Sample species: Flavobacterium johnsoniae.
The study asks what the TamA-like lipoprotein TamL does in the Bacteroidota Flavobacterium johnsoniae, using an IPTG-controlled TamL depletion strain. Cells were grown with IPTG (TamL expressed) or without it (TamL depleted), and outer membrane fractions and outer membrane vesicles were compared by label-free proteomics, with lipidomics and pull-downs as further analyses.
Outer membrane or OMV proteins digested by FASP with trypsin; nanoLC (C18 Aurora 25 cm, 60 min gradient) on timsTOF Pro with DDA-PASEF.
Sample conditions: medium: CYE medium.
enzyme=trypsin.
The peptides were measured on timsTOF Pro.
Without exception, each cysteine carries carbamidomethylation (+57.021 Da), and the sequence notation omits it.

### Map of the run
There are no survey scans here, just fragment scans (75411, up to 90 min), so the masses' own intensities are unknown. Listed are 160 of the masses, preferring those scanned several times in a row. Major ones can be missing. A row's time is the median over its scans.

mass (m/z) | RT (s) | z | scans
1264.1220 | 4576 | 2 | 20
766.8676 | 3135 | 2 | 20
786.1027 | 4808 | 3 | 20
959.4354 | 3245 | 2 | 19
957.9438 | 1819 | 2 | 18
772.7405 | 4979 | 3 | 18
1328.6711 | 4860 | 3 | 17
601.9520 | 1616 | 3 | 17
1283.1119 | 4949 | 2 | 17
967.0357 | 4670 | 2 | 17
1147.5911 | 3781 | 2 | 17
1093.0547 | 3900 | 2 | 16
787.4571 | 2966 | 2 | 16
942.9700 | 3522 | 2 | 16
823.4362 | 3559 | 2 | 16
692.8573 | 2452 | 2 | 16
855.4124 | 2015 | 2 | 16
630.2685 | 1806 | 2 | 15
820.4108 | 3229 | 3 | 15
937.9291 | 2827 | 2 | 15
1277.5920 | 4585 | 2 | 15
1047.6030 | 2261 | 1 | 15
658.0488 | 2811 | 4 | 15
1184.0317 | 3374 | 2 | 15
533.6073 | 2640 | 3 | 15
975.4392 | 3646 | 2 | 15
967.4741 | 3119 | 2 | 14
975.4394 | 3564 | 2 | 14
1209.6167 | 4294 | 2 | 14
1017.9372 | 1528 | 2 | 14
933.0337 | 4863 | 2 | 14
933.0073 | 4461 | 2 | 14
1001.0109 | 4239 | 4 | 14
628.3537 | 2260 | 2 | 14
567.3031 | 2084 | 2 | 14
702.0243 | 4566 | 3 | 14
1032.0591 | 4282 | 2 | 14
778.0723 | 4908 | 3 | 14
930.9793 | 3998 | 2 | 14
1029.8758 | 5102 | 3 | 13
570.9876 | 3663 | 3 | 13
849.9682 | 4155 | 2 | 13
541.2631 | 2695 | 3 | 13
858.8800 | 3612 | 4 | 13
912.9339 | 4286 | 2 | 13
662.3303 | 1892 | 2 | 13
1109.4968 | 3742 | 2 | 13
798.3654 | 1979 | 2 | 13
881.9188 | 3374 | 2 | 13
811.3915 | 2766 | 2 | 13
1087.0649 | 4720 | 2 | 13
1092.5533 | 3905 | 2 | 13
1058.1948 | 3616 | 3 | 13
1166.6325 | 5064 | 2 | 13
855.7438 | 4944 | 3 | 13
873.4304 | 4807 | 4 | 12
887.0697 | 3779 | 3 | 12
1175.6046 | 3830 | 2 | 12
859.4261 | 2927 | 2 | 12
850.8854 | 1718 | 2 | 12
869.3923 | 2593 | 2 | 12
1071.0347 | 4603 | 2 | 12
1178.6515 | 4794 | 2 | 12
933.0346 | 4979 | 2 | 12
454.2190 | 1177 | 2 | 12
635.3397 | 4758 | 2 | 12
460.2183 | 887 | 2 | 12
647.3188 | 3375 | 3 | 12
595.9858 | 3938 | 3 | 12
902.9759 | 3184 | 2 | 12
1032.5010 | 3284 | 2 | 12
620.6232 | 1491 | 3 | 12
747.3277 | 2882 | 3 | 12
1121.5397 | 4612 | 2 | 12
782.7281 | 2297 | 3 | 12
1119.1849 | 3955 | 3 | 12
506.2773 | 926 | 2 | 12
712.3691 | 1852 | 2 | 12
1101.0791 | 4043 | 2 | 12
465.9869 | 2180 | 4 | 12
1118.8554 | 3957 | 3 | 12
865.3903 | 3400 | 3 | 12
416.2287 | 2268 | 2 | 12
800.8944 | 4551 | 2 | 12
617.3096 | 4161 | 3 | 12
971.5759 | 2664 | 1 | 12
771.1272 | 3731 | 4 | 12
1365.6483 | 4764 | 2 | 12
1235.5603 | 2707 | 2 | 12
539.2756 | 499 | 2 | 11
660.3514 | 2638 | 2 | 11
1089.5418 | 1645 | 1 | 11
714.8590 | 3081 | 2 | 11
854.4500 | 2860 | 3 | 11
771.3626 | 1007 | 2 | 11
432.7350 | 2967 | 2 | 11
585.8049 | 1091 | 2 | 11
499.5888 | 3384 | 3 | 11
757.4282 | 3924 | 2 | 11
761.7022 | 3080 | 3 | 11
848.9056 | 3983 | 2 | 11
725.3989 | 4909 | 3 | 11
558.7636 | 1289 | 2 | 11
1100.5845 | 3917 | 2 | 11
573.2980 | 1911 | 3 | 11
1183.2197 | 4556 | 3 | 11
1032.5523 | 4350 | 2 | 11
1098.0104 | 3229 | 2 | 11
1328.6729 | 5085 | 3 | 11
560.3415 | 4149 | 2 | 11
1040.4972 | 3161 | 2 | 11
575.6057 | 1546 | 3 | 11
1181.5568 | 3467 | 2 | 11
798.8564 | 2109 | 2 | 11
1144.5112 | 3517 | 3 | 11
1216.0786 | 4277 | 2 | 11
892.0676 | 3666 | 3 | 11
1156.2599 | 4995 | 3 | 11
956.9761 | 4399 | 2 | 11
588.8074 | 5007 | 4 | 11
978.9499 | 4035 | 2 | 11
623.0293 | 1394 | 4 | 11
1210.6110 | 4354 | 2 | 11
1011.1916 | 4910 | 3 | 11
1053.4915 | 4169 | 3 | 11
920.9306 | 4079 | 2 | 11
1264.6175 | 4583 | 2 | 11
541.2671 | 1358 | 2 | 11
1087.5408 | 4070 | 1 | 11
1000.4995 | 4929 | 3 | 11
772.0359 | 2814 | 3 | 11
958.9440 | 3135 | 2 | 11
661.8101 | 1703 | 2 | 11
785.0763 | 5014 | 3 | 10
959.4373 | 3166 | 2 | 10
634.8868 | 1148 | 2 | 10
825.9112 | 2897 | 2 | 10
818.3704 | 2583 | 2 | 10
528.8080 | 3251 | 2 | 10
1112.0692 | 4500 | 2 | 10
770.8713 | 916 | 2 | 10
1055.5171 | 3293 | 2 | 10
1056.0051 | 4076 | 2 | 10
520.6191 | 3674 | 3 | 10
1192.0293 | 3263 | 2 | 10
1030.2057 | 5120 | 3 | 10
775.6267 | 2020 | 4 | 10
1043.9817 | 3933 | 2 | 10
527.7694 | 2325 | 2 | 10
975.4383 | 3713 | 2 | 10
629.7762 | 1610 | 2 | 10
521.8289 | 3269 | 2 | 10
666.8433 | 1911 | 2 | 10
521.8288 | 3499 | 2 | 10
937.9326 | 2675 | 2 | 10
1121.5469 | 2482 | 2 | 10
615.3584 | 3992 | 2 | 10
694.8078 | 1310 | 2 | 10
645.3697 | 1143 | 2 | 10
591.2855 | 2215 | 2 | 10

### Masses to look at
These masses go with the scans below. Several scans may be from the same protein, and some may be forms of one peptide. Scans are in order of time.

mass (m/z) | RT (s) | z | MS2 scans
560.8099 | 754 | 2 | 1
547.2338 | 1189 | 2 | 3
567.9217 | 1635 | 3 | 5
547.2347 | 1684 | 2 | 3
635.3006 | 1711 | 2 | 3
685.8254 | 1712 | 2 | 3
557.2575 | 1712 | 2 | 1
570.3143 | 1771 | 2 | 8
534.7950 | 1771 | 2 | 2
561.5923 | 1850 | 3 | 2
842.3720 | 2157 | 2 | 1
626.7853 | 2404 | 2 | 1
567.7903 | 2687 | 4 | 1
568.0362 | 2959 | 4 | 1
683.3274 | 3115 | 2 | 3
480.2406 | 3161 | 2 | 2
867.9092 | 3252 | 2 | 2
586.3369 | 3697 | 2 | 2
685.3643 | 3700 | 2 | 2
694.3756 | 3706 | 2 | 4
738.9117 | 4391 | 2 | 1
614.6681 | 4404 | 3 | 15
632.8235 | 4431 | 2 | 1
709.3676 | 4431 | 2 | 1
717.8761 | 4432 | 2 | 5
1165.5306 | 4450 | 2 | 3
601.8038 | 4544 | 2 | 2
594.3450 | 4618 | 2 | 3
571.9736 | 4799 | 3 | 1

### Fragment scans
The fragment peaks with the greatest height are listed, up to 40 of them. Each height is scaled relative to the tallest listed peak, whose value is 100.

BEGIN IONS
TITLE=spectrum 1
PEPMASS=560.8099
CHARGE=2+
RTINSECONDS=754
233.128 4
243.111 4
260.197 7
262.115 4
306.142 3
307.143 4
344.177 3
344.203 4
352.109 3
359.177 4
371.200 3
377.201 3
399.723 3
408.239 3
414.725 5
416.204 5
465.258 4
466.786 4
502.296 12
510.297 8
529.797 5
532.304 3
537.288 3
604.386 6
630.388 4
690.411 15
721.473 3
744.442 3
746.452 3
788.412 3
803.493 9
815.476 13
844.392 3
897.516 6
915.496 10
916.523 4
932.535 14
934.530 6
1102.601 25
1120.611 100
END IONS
Labelled peaks: parent 1120.61, y8 815.48, y5 502.30, y2 260.20, y6 630.39, y9 916.52, b4-H2O 359.18, y8++ 408.24, y7 744.44, y10++ 532.30, y8-NH3++ 399.72, b9-NH3 844.39, b3 306.14
Candidate sequences:
1. GFTANKGGQIK - 99%

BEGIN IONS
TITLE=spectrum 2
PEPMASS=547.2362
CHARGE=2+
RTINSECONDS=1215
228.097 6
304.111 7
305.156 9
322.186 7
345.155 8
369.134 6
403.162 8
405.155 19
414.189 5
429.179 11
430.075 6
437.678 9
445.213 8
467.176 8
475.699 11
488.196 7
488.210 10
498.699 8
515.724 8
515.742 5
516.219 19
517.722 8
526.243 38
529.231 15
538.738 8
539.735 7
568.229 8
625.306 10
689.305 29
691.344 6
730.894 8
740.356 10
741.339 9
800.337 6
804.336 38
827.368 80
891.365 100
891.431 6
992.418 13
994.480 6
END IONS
Labelled peaks: y7 891.37, y7-CH4SO 827.37, y4 526.24, y6 804.34, y5 689.31, b4 405.16, y8 992.42, y5-CH4SO 625.31, y7-NH3++ 437.68, y2-NH3 305.16, y5++ 345.16, b5 568.23, int TSDY 467.18, y8-NH3++ 488.20, int TSD 304.11, y2 322.19
Candidate sequences:
1. TTSDYGM(+15.99)FR - 99%

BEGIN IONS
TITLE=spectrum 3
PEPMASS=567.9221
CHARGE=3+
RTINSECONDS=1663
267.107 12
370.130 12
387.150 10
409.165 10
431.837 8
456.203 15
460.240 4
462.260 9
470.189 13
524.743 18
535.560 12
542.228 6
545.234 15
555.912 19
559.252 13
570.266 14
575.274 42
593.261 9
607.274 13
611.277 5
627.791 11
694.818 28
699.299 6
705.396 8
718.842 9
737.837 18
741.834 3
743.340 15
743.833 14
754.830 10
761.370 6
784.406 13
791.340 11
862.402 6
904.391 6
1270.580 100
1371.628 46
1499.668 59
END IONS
Labelled peaks: y11 1270.58, y12 1371.63, y5 575.27, y6-H2O 743.34, y10++ 607.27, y6 761.37, y7 862.40
Candidate sequences:
1. DNTTGVDHTWN(+0.98)GVER - 90%

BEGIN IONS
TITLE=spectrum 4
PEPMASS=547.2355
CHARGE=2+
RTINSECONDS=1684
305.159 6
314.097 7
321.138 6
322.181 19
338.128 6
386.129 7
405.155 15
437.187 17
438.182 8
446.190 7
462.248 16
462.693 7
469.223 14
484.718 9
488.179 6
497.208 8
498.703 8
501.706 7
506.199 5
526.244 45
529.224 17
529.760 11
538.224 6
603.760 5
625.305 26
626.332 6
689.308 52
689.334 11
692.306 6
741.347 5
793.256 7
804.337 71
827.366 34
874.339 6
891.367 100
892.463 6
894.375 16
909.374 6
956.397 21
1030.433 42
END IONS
Same precursor as scan 2, but 8 min later. The peaks in common include scan 2's y4, y5, y6 and y7.
Labelled peaks: y7 891.37, y6 804.34, y5 689.31, y4 526.24, y7-CH4SO 827.37, y5-CH4SO 625.31, y7-H2O++ 437.19, y4-CH4SO 462.25, y3 469.22, y7++ 446.19, y7-NH3 874.34, y2-NH3 305.16, parent-H2O++ 538.22
Candidate sequences:
1. TTSDYGM(+15.99)FR - 99%

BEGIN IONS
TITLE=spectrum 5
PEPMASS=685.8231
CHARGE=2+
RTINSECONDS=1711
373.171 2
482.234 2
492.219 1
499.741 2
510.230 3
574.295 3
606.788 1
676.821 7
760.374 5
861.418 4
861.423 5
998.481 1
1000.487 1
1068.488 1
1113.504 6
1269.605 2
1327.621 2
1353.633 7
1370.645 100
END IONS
Labelled peaks: parent 1370.65, parent-H2O++ 676.82, y9 1113.50, y7 861.42, y6 760.37, y5 574.30, b5 510.23, a5 482.23, y11 1269.61, y8++ 499.74, b4 373.17, y8 998.48, y10++ 606.79, b5-H2O 492.22
Candidate sequences:
1. TGVDHTWNGVER - 99%

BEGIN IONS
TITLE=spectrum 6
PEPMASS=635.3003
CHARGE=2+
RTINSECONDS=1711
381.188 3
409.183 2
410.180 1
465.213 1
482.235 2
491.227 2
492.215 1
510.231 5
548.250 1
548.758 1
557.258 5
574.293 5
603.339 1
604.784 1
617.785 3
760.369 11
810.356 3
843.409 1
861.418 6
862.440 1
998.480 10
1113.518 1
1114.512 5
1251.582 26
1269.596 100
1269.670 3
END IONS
Compared with scan 5, this peptide measures about 101.05 Da lighter. Shared peaks include scan 5's y5, y6, y7, y8 and y9. Shifted by that mass: that scan's b5 to 409.18 (b4 here).
Labelled peaks: parent 1269.60, y6 760.37, y8 998.48, y7 861.42, y9++ 557.26, y5 574.29, b5 510.23, b7 810.36, a4 381.19, b4 409.18, y8-NH3++ 491.23, a5 482.24, y9 1113.52, b5-H2O 492.22, y7-H2O 843.41, b10++ 548.25
Candidate sequences:
1. GVDHTWNGVER - 99%

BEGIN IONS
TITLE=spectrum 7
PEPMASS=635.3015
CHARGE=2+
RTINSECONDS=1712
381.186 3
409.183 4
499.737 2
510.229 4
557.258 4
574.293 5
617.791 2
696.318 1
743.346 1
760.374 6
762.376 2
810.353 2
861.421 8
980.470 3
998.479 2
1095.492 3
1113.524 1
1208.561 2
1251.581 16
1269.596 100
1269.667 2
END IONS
Same precursor as scan 6 and at about the same time. Recurring here: scan 6's b4, b5, b7, y5, y6, y7, y8 and y9++.
Labelled peaks: parent 1269.60, y7 861.42, y6 760.37, y5 574.29, b4 409.18, b5 510.23, y9++ 557.26, b10 1095.49, y8-H2O 980.47, a4 381.19, y8 998.48, y8++ 499.74, b7 810.35, b6 696.32, y6-NH3 743.35
Candidate sequences:
1. GVDHTWNGVER - 99%

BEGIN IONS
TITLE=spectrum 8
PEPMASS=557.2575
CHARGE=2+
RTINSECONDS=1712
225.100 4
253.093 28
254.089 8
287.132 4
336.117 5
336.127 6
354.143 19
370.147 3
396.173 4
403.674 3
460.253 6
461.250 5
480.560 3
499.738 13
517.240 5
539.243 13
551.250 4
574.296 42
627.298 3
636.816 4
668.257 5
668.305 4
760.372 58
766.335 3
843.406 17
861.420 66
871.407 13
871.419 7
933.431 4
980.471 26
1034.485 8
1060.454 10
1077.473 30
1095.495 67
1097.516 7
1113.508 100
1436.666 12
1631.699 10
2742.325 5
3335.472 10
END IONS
Compared with scan 6, this peptide measures about 156.09 Da lighter. The peaks in common include that scan's y5, y6 and y7. Moved by the same mass: that scan's b4 to 253.09 (b2 here), b5 to 354.14 (b3 here).
Labelled peaks: parent 1113.51, y7 861.42, y6 760.37, y5 574.30, b2 253.09, y8-H2O 980.47, b3 354.14, y7-H2O 843.41, y8++ 499.74, b3-H2O 336.13, y4 460.25, a2 225.10, y2-NH3 287.13
Candidate sequences:
1. DHTWNGVER - 99%

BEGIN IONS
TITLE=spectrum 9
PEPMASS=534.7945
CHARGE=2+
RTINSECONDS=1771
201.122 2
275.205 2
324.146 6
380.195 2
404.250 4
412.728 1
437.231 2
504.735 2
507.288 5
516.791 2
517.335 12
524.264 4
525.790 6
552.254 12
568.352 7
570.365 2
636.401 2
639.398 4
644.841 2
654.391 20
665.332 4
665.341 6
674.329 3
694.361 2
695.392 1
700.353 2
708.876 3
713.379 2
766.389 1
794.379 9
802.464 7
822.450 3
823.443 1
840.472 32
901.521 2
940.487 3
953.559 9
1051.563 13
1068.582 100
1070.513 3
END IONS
Labelled peaks: parent 1068.58, y6 840.47, y5 654.39, y4 517.34, b4 552.25, b6 794.38, y7 953.56, parent-H2O++ 525.79, b5 665.34, y3 404.25, a4 524.26, y6-H2O 822.45, int HIE 380.20, int LWH 437.23, a2 201.12, y2 275.21, y6-NH3 823.44, a6 766.39
Candidate sequences:
1. DLWHIEKK - 99%

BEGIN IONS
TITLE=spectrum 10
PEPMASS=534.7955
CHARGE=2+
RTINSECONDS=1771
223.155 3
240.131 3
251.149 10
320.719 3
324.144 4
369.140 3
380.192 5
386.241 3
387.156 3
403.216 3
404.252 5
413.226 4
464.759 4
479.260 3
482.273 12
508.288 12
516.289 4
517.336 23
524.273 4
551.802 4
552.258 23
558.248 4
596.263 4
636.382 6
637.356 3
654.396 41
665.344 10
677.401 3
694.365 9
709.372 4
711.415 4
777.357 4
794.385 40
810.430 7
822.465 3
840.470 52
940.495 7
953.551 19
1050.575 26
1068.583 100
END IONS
Same precursor as scan 9 and at about the same time. Shared peaks include that scan's b4, b5, b6, y3, y4, y5, y6 and y7.
Labelled peaks: parent 1068.58, y6 840.47, y5 654.40, b6 794.39, b4 552.26, y4 517.34, y7 953.55, int HIEK 508.29, int HI 251.15, b5 665.34, y5-H2O 636.38, int HIE 380.19, y3 404.25, int WH 324.14, y3-H2O 386.24, y6-H2O 822.47, int HI-CO 223.16
Candidate sequences:
1. DLWHIEKK - 99%

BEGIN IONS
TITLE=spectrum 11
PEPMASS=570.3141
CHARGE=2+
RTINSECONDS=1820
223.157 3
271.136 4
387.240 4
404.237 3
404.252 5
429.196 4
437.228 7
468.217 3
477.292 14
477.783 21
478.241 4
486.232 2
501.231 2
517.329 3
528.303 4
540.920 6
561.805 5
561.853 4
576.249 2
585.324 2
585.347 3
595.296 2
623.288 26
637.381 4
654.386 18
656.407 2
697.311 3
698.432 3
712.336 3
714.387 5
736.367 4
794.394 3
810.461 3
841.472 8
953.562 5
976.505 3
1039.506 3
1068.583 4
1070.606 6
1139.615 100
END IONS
Compared with scan 10, this peptide measures about 71.04 Da heavier. Shared peaks include that scan's y3, y4, y5 and y7. Moved by the same mass: that scan's b4 to 623.29 (b5 here), b5 to 736.37 (b6 here).
Labelled peaks: parent 1139.62, b5 623.29, y5 654.39, int LWH 437.23, y7 953.56, parent-NH3++ 561.81, y3 404.25, y8 1068.58, b6 736.37, b8-NH3 976.51, b4-H2O 468.22, y4 517.33, b4 486.23, a5 595.30
Candidate sequences:
1. ADLWHIEKK - 99%

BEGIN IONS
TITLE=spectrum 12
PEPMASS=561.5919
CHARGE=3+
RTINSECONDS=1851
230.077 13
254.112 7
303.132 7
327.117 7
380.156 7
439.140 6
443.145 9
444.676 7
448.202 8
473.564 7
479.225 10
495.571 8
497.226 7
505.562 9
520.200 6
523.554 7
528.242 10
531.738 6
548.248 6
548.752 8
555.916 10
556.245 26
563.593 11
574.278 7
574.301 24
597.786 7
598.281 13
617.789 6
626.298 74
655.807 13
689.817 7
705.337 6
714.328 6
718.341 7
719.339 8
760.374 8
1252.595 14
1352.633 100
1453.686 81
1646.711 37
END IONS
Labelled peaks: y12 1352.63, y13 1453.69, y11++ 626.30, y5 574.30, b2 230.08, parent-NH3+++ 555.92, y9++ isotope 548.75, y6 760.37, a3 303.13, y13-H2O++ 718.34, y10++ 597.79, y9++ 548.25, y11-NH3++ 617.79
Candidate sequences:
1. DNTTGVDHT(-18.01)WNGVER - 55%
2. DNTTGVD(-18.01)HTWNGVER - 30%

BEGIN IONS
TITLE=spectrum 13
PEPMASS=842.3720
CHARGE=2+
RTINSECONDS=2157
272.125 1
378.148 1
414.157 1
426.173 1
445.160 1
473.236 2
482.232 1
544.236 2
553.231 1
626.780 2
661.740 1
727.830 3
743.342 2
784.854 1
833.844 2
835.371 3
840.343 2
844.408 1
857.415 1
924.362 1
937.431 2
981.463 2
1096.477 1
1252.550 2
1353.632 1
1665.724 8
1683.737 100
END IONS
Relative to scan 3, this peptide measures about 18.02 Da lighter. Moved by the same mass: that scan's y6 to 743.34, y11 to 1252.55, y12 to 1353.63.
Labelled peaks: parent 1683.74, y13++ 727.83, parent-NH3++ 833.84, y8 981.46, y6 743.34, b8 840.34, y11 1252.55, y11++ 626.78, y8-H2O++ 482.23, b4-H2O 414.16, y14++ 784.85, y9 1096.48, y7 844.41, b9-NH3 924.36, y12 1353.63
Candidate sequences:
1. DNTTGVDHTWN(-17.03)GVER - 65%

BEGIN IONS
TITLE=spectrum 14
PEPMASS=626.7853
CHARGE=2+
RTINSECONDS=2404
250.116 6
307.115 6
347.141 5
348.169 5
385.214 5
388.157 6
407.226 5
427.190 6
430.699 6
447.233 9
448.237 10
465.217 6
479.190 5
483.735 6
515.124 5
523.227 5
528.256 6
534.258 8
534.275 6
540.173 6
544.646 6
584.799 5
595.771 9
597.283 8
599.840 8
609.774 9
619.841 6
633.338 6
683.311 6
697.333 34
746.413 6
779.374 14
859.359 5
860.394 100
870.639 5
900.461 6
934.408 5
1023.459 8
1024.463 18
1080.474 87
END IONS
Labelled peaks: y6 860.39, y8 1080.47, y5 697.33, y3 447.23, y7 1023.46, y6++ 430.70, y4 534.28
Candidate sequences:
1. TAGYYYSNWK - 99%

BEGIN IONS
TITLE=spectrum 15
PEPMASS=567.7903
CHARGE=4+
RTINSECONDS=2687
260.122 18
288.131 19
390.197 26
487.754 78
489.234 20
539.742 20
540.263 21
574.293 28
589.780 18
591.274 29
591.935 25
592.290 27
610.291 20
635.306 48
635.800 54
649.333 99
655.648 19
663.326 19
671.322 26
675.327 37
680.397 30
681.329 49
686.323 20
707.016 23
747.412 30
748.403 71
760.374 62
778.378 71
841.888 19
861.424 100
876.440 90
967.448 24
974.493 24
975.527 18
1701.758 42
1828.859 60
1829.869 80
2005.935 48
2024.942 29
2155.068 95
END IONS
Against scan 5, the neutral mass is about 897.50 Da heavier. Recurring here: scan 5's y5, y6 and y7.
Labelled peaks: y7 861.42, y19 2155.07, y16 isotope 1829.87, y6 760.37, y16 1828.86, y18+++ 681.33, y11++ 635.31, y18-NH3 2024.94, y5 574.29, b18-NH3++ 974.49, y16+++ 610.29, y15-H2O++ 841.89
Candidate sequences:
1. LLNVKDNTTGVDHTWNGVER - 90%

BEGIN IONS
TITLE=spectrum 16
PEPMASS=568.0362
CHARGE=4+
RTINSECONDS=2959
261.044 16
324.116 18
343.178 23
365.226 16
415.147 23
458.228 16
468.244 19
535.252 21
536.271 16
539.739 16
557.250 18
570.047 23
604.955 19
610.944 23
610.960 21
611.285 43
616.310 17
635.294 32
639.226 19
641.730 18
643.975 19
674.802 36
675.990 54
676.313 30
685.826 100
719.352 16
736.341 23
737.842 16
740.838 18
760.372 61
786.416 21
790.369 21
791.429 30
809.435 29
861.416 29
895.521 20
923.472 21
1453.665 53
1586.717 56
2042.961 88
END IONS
Against scan 15, this peptide measures about 0.98 Da heavier. Shared peaks include that scan's y6, y7 and y11++.
Labelled peaks: y12++ 685.83, y18 2042.96, y6 760.37, y13-H2O 1453.67, y11++ 635.29, y7 861.42, y13++ 736.34, y9++ 557.25, y19+++ 719.35
Candidate sequences:
1. LLN(+0.98)VKDNTTGVDHTWNGVER - 50%
2. LLNVKDN(+0.98)TTGVDHTWNGVER - 30%
3. LLNVKDNTTGVDHTWNGVER at M+1 - 5%

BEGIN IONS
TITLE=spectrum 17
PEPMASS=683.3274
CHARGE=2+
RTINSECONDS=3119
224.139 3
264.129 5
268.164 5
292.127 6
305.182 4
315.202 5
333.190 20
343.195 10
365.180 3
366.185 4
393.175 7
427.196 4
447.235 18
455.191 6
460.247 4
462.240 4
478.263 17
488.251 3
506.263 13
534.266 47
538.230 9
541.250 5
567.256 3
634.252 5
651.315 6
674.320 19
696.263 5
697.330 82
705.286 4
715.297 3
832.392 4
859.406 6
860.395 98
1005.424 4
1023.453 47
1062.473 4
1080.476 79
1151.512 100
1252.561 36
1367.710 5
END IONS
Relative to scan 14, this peptide measures about 113.08 Da heavier. Shared peaks include scan 14's y3, y4, y5, y6, y7 and y8.
Labelled peaks: y9 1151.51, y6 860.40, y5 697.33, y8 1080.48, y4 534.27, y7 1023.45, y10 1252.56, y2 333.19, parent-H2O++ 674.32, y3 447.24, a5 478.26, b5 506.26, b4 343.20, int TAGY 393.18, b6-H2O 651.32, int AGY 292.13, int AGYY 455.19, a4 315.20, b3-H2O 268.16, y8-H2O 1062.47, b7 832.39, y9-H2O++ 567.26, b5-H2O 488.25
Candidate sequences:
1. LTAGYYYSNWK - 99%

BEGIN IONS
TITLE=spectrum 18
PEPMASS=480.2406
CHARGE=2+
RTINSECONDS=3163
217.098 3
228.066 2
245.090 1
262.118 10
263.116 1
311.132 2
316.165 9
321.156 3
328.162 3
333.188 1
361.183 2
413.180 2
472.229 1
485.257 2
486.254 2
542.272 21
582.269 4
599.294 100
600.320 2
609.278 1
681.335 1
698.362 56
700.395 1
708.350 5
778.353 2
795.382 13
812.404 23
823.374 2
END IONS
Labelled peaks: y5 599.29, y6 698.36, y7 812.40, y4 542.27, y7-NH3 795.38, b2 262.12, y5-NH3 582.27, int NVGG 328.16, y2-NH3 321.16, b3 361.18, b2-NH3 245.09, a3 333.19, y6-NH3 681.34
Candidate sequences:
1. FNVGGFYR - 99%

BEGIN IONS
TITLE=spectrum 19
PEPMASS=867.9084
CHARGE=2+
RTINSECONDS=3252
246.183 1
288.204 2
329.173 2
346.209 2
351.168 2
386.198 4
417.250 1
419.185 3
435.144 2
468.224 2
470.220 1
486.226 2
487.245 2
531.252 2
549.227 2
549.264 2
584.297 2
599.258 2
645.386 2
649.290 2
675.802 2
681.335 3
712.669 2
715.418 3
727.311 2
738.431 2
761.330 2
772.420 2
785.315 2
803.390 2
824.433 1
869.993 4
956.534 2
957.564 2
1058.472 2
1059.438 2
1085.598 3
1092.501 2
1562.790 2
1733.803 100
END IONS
Labelled peaks: parent 1733.80, b4 386.20, b5 549.26, y2 288.20, b5-H2O 531.25, b7 824.43
Candidate sequences:
1. GNITYKFDDNDYLR at M+1 - 30%

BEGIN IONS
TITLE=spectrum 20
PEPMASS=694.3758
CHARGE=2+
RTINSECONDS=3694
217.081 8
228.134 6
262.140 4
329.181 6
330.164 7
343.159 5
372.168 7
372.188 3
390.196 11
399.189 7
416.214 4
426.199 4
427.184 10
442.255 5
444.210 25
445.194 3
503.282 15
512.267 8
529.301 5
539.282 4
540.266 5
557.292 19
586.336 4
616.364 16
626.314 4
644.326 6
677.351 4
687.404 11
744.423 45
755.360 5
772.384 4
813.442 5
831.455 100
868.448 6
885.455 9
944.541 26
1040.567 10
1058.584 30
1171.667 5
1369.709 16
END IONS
Labelled peaks: y8 831.46, y7 744.42, y10 1058.58, y9 944.54, b4 444.21, b5 557.29, y5 616.36, y4 503.28, y3 390.20, y6 687.40, y10-H2O 1040.57, b4-NH3 427.18, b2 217.08, b3 330.16, int LN 228.13, int LSGA 329.18, b6 644.33, b9-NH3 868.45, a5 529.30, y8-H2O 813.44, b5-NH3 540.27, int DLN 343.16, b8-NH3 755.36, y11 1171.67, b4-H2O 426.20, y11++ 586.34, b8 772.38, a4 416.21, b5-H2O 539.28, b6-H2O 626.31, y2 262.14, y3-H2O 372.19
Candidate sequences:
1. TDLNLSGALIQDK - 99%

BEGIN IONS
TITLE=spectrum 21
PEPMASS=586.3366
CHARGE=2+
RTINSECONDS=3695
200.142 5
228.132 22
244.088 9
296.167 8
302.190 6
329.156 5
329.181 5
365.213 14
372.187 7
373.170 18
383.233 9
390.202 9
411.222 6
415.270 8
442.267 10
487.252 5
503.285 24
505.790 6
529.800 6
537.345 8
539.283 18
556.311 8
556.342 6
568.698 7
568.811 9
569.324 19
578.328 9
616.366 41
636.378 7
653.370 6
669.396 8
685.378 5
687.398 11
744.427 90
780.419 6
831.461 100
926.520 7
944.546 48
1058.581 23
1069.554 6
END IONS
Against scan 20, this peptide measures about 216.08 Da lighter. Recurring here: that scan's y3, y4, y5, y6, y7, y8, y9 and y10. Shifted by that mass: scan 20's b4 to 228.13 (b2 here), b8 to 556.31 (b6 here).
Labelled peaks: y8 831.46, y7 744.43, y9 944.55, y5 616.37, y4 503.29, y10 1058.58, b2 228.13, b6-NH3 539.28, y3-NH3 373.17, y6 687.40, y3 390.20, b7 669.40, b6 556.31, y3-H2O 372.19, y9-H2O 926.52, y10++ 529.80, b4-NH3 411.22, a2 200.14, int LSGA 329.18
Candidate sequences:
1. LNLSGALIQDK - 99%

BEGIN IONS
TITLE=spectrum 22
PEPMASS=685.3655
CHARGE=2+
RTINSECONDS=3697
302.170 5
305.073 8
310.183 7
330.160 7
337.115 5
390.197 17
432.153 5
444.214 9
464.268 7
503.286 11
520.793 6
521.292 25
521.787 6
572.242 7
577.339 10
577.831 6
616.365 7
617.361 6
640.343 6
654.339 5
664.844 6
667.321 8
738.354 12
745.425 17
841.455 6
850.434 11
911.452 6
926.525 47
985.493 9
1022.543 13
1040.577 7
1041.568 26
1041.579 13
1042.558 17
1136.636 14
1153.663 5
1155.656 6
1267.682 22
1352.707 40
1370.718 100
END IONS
Relative to scan 20, the neutral mass is about 18.02 Da lighter. Shared peaks include that scan's b3, b4, y3, y4 and y5. Moved by the same mass, divided by the ion's charge: scan 20's y9 to 926.53, y10 to 1040.58, y11 to 1153.66, y11++ to 577.34.
Labelled peaks: y9 926.53, y3 390.20, y11-NH3 1136.64, y10-H2O 1022.54, y4 503.29, b9-NH3 850.43, y11++ 577.34, b4 444.21, b3 330.16, y10 1040.58, y5 616.37, y10++ 520.79, a3 302.17, y11 1153.66
Candidate sequences:
1. TDLNLS(-18.01)GALIQDK - 85%

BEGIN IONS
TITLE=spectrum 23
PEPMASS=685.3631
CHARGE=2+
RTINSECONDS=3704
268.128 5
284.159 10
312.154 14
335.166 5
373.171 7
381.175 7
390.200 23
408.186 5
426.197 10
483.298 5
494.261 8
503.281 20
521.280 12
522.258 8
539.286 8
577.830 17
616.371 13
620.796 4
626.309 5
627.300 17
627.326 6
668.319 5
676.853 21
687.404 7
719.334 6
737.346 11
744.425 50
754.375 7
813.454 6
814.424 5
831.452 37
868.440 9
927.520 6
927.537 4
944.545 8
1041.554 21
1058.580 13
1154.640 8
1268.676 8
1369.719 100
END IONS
Labelled peaks: y7 744.43, y8 831.45, y3 390.20, y10-NH3 1041.55, parent-NH3++ 676.85, y4 503.28, y11-NH3++ 577.83, b3 312.15, y10 1058.58, y5 616.37, b5-H2O 521.28, b8-NH3 737.35, b4 426.20, a3 284.16, y9 944.55, b5 539.29, y12 1268.68, b5-NH3 522.26, y11-NH3 1154.64, b8 754.38, y6 687.40, y3-NH3 373.17, y8-H2O 813.45, y9-NH3 927.52, b4-H2O 408.19, b6 626.31, y8-NH3 814.42
Candidate sequences:
1. TD(-18.01)LNLSGALIQDK - 50%
2. T(-18.01)DLNLSGALIQDK - 40%

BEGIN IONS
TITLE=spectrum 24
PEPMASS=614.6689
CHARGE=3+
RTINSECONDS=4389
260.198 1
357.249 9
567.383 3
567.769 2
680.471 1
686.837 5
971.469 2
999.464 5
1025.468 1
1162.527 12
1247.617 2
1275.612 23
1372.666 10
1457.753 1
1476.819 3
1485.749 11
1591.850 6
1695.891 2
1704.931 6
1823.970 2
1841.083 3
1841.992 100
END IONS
Labelled peaks: parent 1841.99, b10 1275.61, b9 1162.53, b12 1485.75, b11 1372.67, y3 357.25, y14 1704.93, y13 1591.85, b11++ 686.84, b8 999.46, y5 567.38, y12 1476.82, a8 971.47, a10 1247.62, b14 1695.89, a12 1457.75, y6 680.47, y2 260.20
Candidate sequences:
1. HLDDRNTFYLPIPLK - 99%

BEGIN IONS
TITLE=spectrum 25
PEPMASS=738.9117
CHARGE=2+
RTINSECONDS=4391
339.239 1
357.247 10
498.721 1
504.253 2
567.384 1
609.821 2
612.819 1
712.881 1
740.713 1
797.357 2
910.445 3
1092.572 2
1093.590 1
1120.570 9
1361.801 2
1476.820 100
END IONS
Compared with scan 24, this peptide measures about 365.18 Da lighter. Shared peaks include that scan's y3 and y5. Shifted by that mass, divided by the ion's charge: that scan's b9 to 797.36 (b6 here), b10 to 910.45 (b7 here), b11++ to 504.25 (b8++ here), b12 to 1120.57 (b9 here).
Labelled peaks: parent 1476.82, y3 357.25, b9 1120.57, b7 910.45, b8++ 504.25, b6 797.36, y11 1361.80, y5 567.38, y3-H2O 339.24
Candidate sequences:
1. DRNTFYLPIPLK - 90%

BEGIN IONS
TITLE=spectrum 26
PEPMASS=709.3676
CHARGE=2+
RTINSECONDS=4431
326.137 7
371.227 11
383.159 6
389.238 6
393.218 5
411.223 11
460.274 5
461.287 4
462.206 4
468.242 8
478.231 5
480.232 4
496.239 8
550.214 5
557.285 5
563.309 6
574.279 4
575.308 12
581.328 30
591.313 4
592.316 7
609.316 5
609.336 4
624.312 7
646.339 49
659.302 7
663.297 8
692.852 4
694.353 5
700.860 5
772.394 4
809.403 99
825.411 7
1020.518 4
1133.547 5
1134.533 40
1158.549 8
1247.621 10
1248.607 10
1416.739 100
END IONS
Labelled peaks: y7 809.40, y6 646.34, y10 1134.53, a6 581.33, y5 575.31, y3-H2O 371.23, y11 1247.62, b11 1158.55, a5 468.24, b5 496.24, int LN(-17.03)D 326.14, b8-H2O 825.41, y11++ 624.31, y3 389.24, parent-NH3++ 700.86, y4 460.27, b5-H2O 478.23, y5-H2O 557.29, b6 609.32, b7 772.39, b6-H2O 591.31
Candidate sequences:
1. GLLN(-17.03)DIYADAEIK - 75%

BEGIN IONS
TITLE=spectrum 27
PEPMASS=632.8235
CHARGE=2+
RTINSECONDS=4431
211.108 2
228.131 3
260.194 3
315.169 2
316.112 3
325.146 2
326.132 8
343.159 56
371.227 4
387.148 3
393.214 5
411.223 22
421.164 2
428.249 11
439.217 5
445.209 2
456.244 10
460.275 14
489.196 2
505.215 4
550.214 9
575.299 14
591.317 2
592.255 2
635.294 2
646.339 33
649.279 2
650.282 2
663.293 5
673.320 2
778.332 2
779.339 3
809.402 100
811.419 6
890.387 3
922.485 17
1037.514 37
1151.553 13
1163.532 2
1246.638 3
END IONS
Labelled peaks: y7 809.40, b3 343.16, y9 1037.51, y6 646.34, y8 922.49, y5 575.30, y4 460.28, y10 1151.55, a4 428.25, b4 456.24, b3-NH3 326.13, b4-NH3 439.22, y3-H2O 371.23, y2 260.19, int DAE 316.11, b2 228.13, int ADAE 387.15, b3-H2O 325.15, b6-NH3 673.32, a3 315.17, b2-NH3 211.11
Candidate sequences:
1. LNDIYADAEIK - 99%

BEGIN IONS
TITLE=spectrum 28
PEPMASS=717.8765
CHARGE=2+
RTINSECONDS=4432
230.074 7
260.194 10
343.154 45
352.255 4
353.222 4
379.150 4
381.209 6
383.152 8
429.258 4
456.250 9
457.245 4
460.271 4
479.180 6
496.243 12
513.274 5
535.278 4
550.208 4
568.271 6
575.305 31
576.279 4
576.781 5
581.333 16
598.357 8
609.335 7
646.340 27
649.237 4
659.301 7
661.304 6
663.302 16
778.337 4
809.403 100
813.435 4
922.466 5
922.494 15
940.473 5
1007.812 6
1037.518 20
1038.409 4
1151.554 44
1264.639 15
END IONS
Relative to scan 27, this peptide measures about 170.11 Da heavier. Shared peaks include scan 27's y2, y4, y5, y6, y7, y8, y9 and y10. Moved by the same mass: that scan's b3 to 513.27 (b5 here).
Labelled peaks: y7 809.40, y10 1151.55, y5 575.31, y6 646.34, y9 1037.52, y11 1264.64, y8 922.49, b5-NH3 496.24, y2 260.19, b6-NH3 609.34, int ND 230.07, b4-NH3 381.21, y10++ isotope 576.78, b5 513.27, y4 460.27, y10++ 576.28
Candidate sequences:
1. GLLNDIYADAEIK - 99%

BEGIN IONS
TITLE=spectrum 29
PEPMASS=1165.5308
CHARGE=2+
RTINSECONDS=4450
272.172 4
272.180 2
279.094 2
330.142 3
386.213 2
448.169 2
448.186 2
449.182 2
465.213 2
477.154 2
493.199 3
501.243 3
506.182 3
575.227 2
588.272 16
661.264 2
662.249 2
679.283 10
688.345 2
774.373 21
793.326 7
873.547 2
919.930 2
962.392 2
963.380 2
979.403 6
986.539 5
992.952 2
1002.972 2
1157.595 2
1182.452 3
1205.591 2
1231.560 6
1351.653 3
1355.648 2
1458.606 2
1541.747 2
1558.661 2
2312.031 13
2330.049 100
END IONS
Labelled peaks: parent 2330.05, y7 774.37, y5 588.27, b5 679.28, b6 793.33, b7 979.40, y9 986.54, y2 272.17, b3 330.14, y4 501.24, b4 493.20, y12 1351.65, y3 386.21, b5-NH3 662.25, b7-NH3 962.39, b5-H2O 661.26
Candidate sequences:
1. SNQYWNWN(+0.98)SYLVSVSDNPR - 90%

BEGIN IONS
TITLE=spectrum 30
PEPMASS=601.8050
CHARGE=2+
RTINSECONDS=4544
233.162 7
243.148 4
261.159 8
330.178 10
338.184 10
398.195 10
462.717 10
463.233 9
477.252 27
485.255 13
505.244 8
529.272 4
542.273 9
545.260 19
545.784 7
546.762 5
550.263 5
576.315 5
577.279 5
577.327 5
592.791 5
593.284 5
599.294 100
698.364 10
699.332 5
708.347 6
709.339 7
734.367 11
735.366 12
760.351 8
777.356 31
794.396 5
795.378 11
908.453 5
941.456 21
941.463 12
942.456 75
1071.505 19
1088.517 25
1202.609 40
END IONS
Relative to scan 18, the neutral mass is about 243.13 Da heavier. Recurring here: that scan's y4, y5 and y6. Moved by the same mass: scan 18's b2 to 505.24 (b4 here).
Labelled peaks: y5 599.29, y8 942.46, parent 1202.61, a4 477.25, y9++ 545.26, y3 485.26, y7 795.38, y2 338.18, y7++ 398.20, y6 698.36, y4 542.27, b4 505.24, b2 261.16, a2 233.16, parent-NH3++ 593.28, parent-H2O++ 592.79, b2-H2O 243.15
Candidate sequences:
1. LFFN(-17.03)VGGFYR - 75%

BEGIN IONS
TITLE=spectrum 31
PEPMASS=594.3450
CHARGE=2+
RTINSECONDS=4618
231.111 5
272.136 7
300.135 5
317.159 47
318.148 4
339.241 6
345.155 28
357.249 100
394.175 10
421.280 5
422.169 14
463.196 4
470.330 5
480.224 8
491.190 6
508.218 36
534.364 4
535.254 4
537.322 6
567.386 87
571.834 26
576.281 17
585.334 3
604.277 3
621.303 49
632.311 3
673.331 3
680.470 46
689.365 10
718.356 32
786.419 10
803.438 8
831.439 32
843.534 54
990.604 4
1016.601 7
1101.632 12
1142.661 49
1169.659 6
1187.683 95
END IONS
Compared with scan 25, the neutral mass is about 289.13 Da lighter. The peaks in common include that scan's y3 and y5. Moved by the same mass: that scan's b6 to 508.22 (b4 here), b7 to 621.30 (b5 here), b9 to 831.44 (b7 here).
Labelled peaks: y3 357.25, parent 1187.68, y5 567.39, y7 843.53, b5 621.30, a3 317.16, y6 680.47, b4 508.22, b7 831.44, b6 718.36, b3 345.16, int T(-18.01)FY 394.18, a4 480.22, y9++ 537.32, b4-NH3 491.19, y3-H2O 339.24, y4 470.33, int T(-18.01)F 231.11, int LPIP 421.28, y8 990.60, parent-H2O++ 585.33, b5-NH3 604.28
Candidate sequences:
1. NT(-18.01)FYLPIPLK - 90%

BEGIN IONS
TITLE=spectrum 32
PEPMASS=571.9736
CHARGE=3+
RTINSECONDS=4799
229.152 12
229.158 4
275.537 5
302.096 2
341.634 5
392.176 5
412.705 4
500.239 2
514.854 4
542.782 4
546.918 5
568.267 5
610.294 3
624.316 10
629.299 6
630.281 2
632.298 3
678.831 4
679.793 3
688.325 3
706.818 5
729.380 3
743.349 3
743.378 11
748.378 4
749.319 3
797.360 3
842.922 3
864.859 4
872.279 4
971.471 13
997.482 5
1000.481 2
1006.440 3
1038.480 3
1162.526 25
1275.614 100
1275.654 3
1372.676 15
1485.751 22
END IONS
Relative to scan 24, this peptide measures about 128.09 Da lighter. The peaks in common include that scan's b9, b10, b11 and b12.
Labelled peaks: b10 1275.61, b9 1162.53, b12 1485.75, b11 1372.68, y2 229.15, b12++ 743.38, b10-H2O++ 629.30, b8++ 500.24
Candidate sequences:
1. HLDDRNTFYLPIPL - 50%

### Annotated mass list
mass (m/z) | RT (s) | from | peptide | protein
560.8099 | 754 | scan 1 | GFTANKGGQIK | Outer membrane receptor proteins, mostly Fe transport (A0A1M5H4G5)
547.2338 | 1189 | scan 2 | TTSDYGM(+15.99)FR | Outer membrane receptor proteins, mostly Fe transport (A0A1M5H4G5)
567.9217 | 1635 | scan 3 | DNTTGVDHTWN(+0.98)GVER | Outer membrane receptor proteins, mostly Fe transport (A0A1M5H4G5)
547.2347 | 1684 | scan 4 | TTSDYGM(+15.99)FR | Outer membrane receptor proteins, mostly Fe transport (A0A1M5H4G5)
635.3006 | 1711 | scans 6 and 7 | GVDHTWNGVER | Outer membrane receptor proteins, mostly Fe transport (A0A1M5H4G5)
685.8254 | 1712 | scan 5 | TGVDHTWNGVER | Outer membrane receptor proteins, mostly Fe transport (A0A1M5H4G5)
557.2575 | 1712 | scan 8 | DHTWNGVER | Outer membrane receptor proteins, mostly Fe transport (A0A1M5H4G5)
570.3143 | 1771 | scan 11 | ADLWHIEKK | Outer membrane receptor proteins, mostly Fe transport (A0A1M5H4G5)
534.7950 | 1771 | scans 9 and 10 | DLWHIEKK | Outer membrane receptor proteins, mostly Fe transport (A0A1M5H4G5)
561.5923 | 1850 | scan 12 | DNTTGVDHT(-18.01)WNGVER (site uncertain) | Outer membrane receptor proteins, mostly Fe transport (A0A1M5H4G5)
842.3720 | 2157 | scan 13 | DNTTGVDHTWN(-17.03)GVER (uncertain) | Outer membrane receptor proteins, mostly Fe transport (A0A1M5H4G5), if the peptide is right
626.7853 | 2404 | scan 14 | TAGYYYSNWK | Outer membrane receptor proteins, mostly Fe transport (A0A1M5H4G5)
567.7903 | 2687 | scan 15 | LLNVKDNTTGVDHTWNGVER | Outer membrane receptor proteins, mostly Fe transport (A0A1M5H4G5)
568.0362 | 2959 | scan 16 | LLN(+0.98)VKDNTTGVDHTWNGVER (modification uncertain) | Outer membrane receptor proteins, mostly Fe transport (A0A1M5H4G5)
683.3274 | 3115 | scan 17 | LTAGYYYSNWK | Outer membrane receptor proteins, mostly Fe transport (A0A1M5H4G5)
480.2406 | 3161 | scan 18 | FNVGGFYR | Outer membrane receptor proteins, mostly Fe transport (A0A1M5H4G5)
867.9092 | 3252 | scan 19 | GNITYKFDDNDYLR at M+1 (only a guess) | Outer membrane receptor proteins, mostly Fe transport (A0A1M5H4G5), if the peptide is right
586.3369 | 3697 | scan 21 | LNLSGALIQDK | Outer membrane receptor proteins, mostly Fe transport (A0A1M5H4G5)
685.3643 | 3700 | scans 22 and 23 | TDLNLS(-18.01)GALIQDK | Outer membrane receptor proteins, mostly Fe transport (A0A1M5H4G5)
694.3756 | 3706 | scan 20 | TDLNLSGALIQDK | Outer membrane receptor proteins, mostly Fe transport (A0A1M5H4G5)
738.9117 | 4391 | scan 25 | DRNTFYLPIPLK | Outer membrane receptor proteins, mostly Fe transport (A0A1M5H4G5)
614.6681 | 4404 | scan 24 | HLDDRNTFYLPIPLK | Outer membrane receptor proteins, mostly Fe transport (A0A1M5H4G5)
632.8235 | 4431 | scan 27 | LNDIYADAEIK | Outer membrane receptor proteins, mostly Fe transport (A0A1M5H4G5)
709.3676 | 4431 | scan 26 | GLLN(-17.03)DIYADAEIK (uncertain) | Outer membrane receptor proteins, mostly Fe transport (A0A1M5H4G5), if the peptide is right
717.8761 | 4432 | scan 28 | GLLNDIYADAEIK | Outer membrane receptor proteins, mostly Fe transport (A0A1M5H4G5)
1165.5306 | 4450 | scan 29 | SNQYWNWN(+0.98)SYLVSVSDNPR | Outer membrane receptor proteins, mostly Fe transport (A0A1M5H4G5)
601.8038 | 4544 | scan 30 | LFFN(-17.03)VGGFYR (uncertain) | Outer membrane receptor proteins, mostly Fe transport (A0A1M5H4G5), if the peptide is right
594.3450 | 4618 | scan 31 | NT(-18.01)FYLPIPLK | Outer membrane receptor proteins, mostly Fe transport (A0A1M5H4G5)
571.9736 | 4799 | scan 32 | HLDDRNTFYLPIPL (uncertain) | Outer membrane receptor proteins, mostly Fe transport (A0A1M5H4G5), if the peptide is right

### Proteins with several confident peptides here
- Scans 1, 2, 3, 4, 5, 6, 7, 8, 9, 10, 11, 12, 14, 15, 16, 17, 18, 20, 21, 22, 23, 24, 25, 27, 28, 29 and 31: 20 peptides of Outer membrane receptor proteins, mostly Fe transport (SAMN05444388_101690, A0A1M5H4G5). These scans cover residues 258-279, 282-289, 298-308, 327-341, 467-475, 494-543 and 555-567 of its 879 residues. Scans 13, 19, 26, 30 and 32 may belong here too.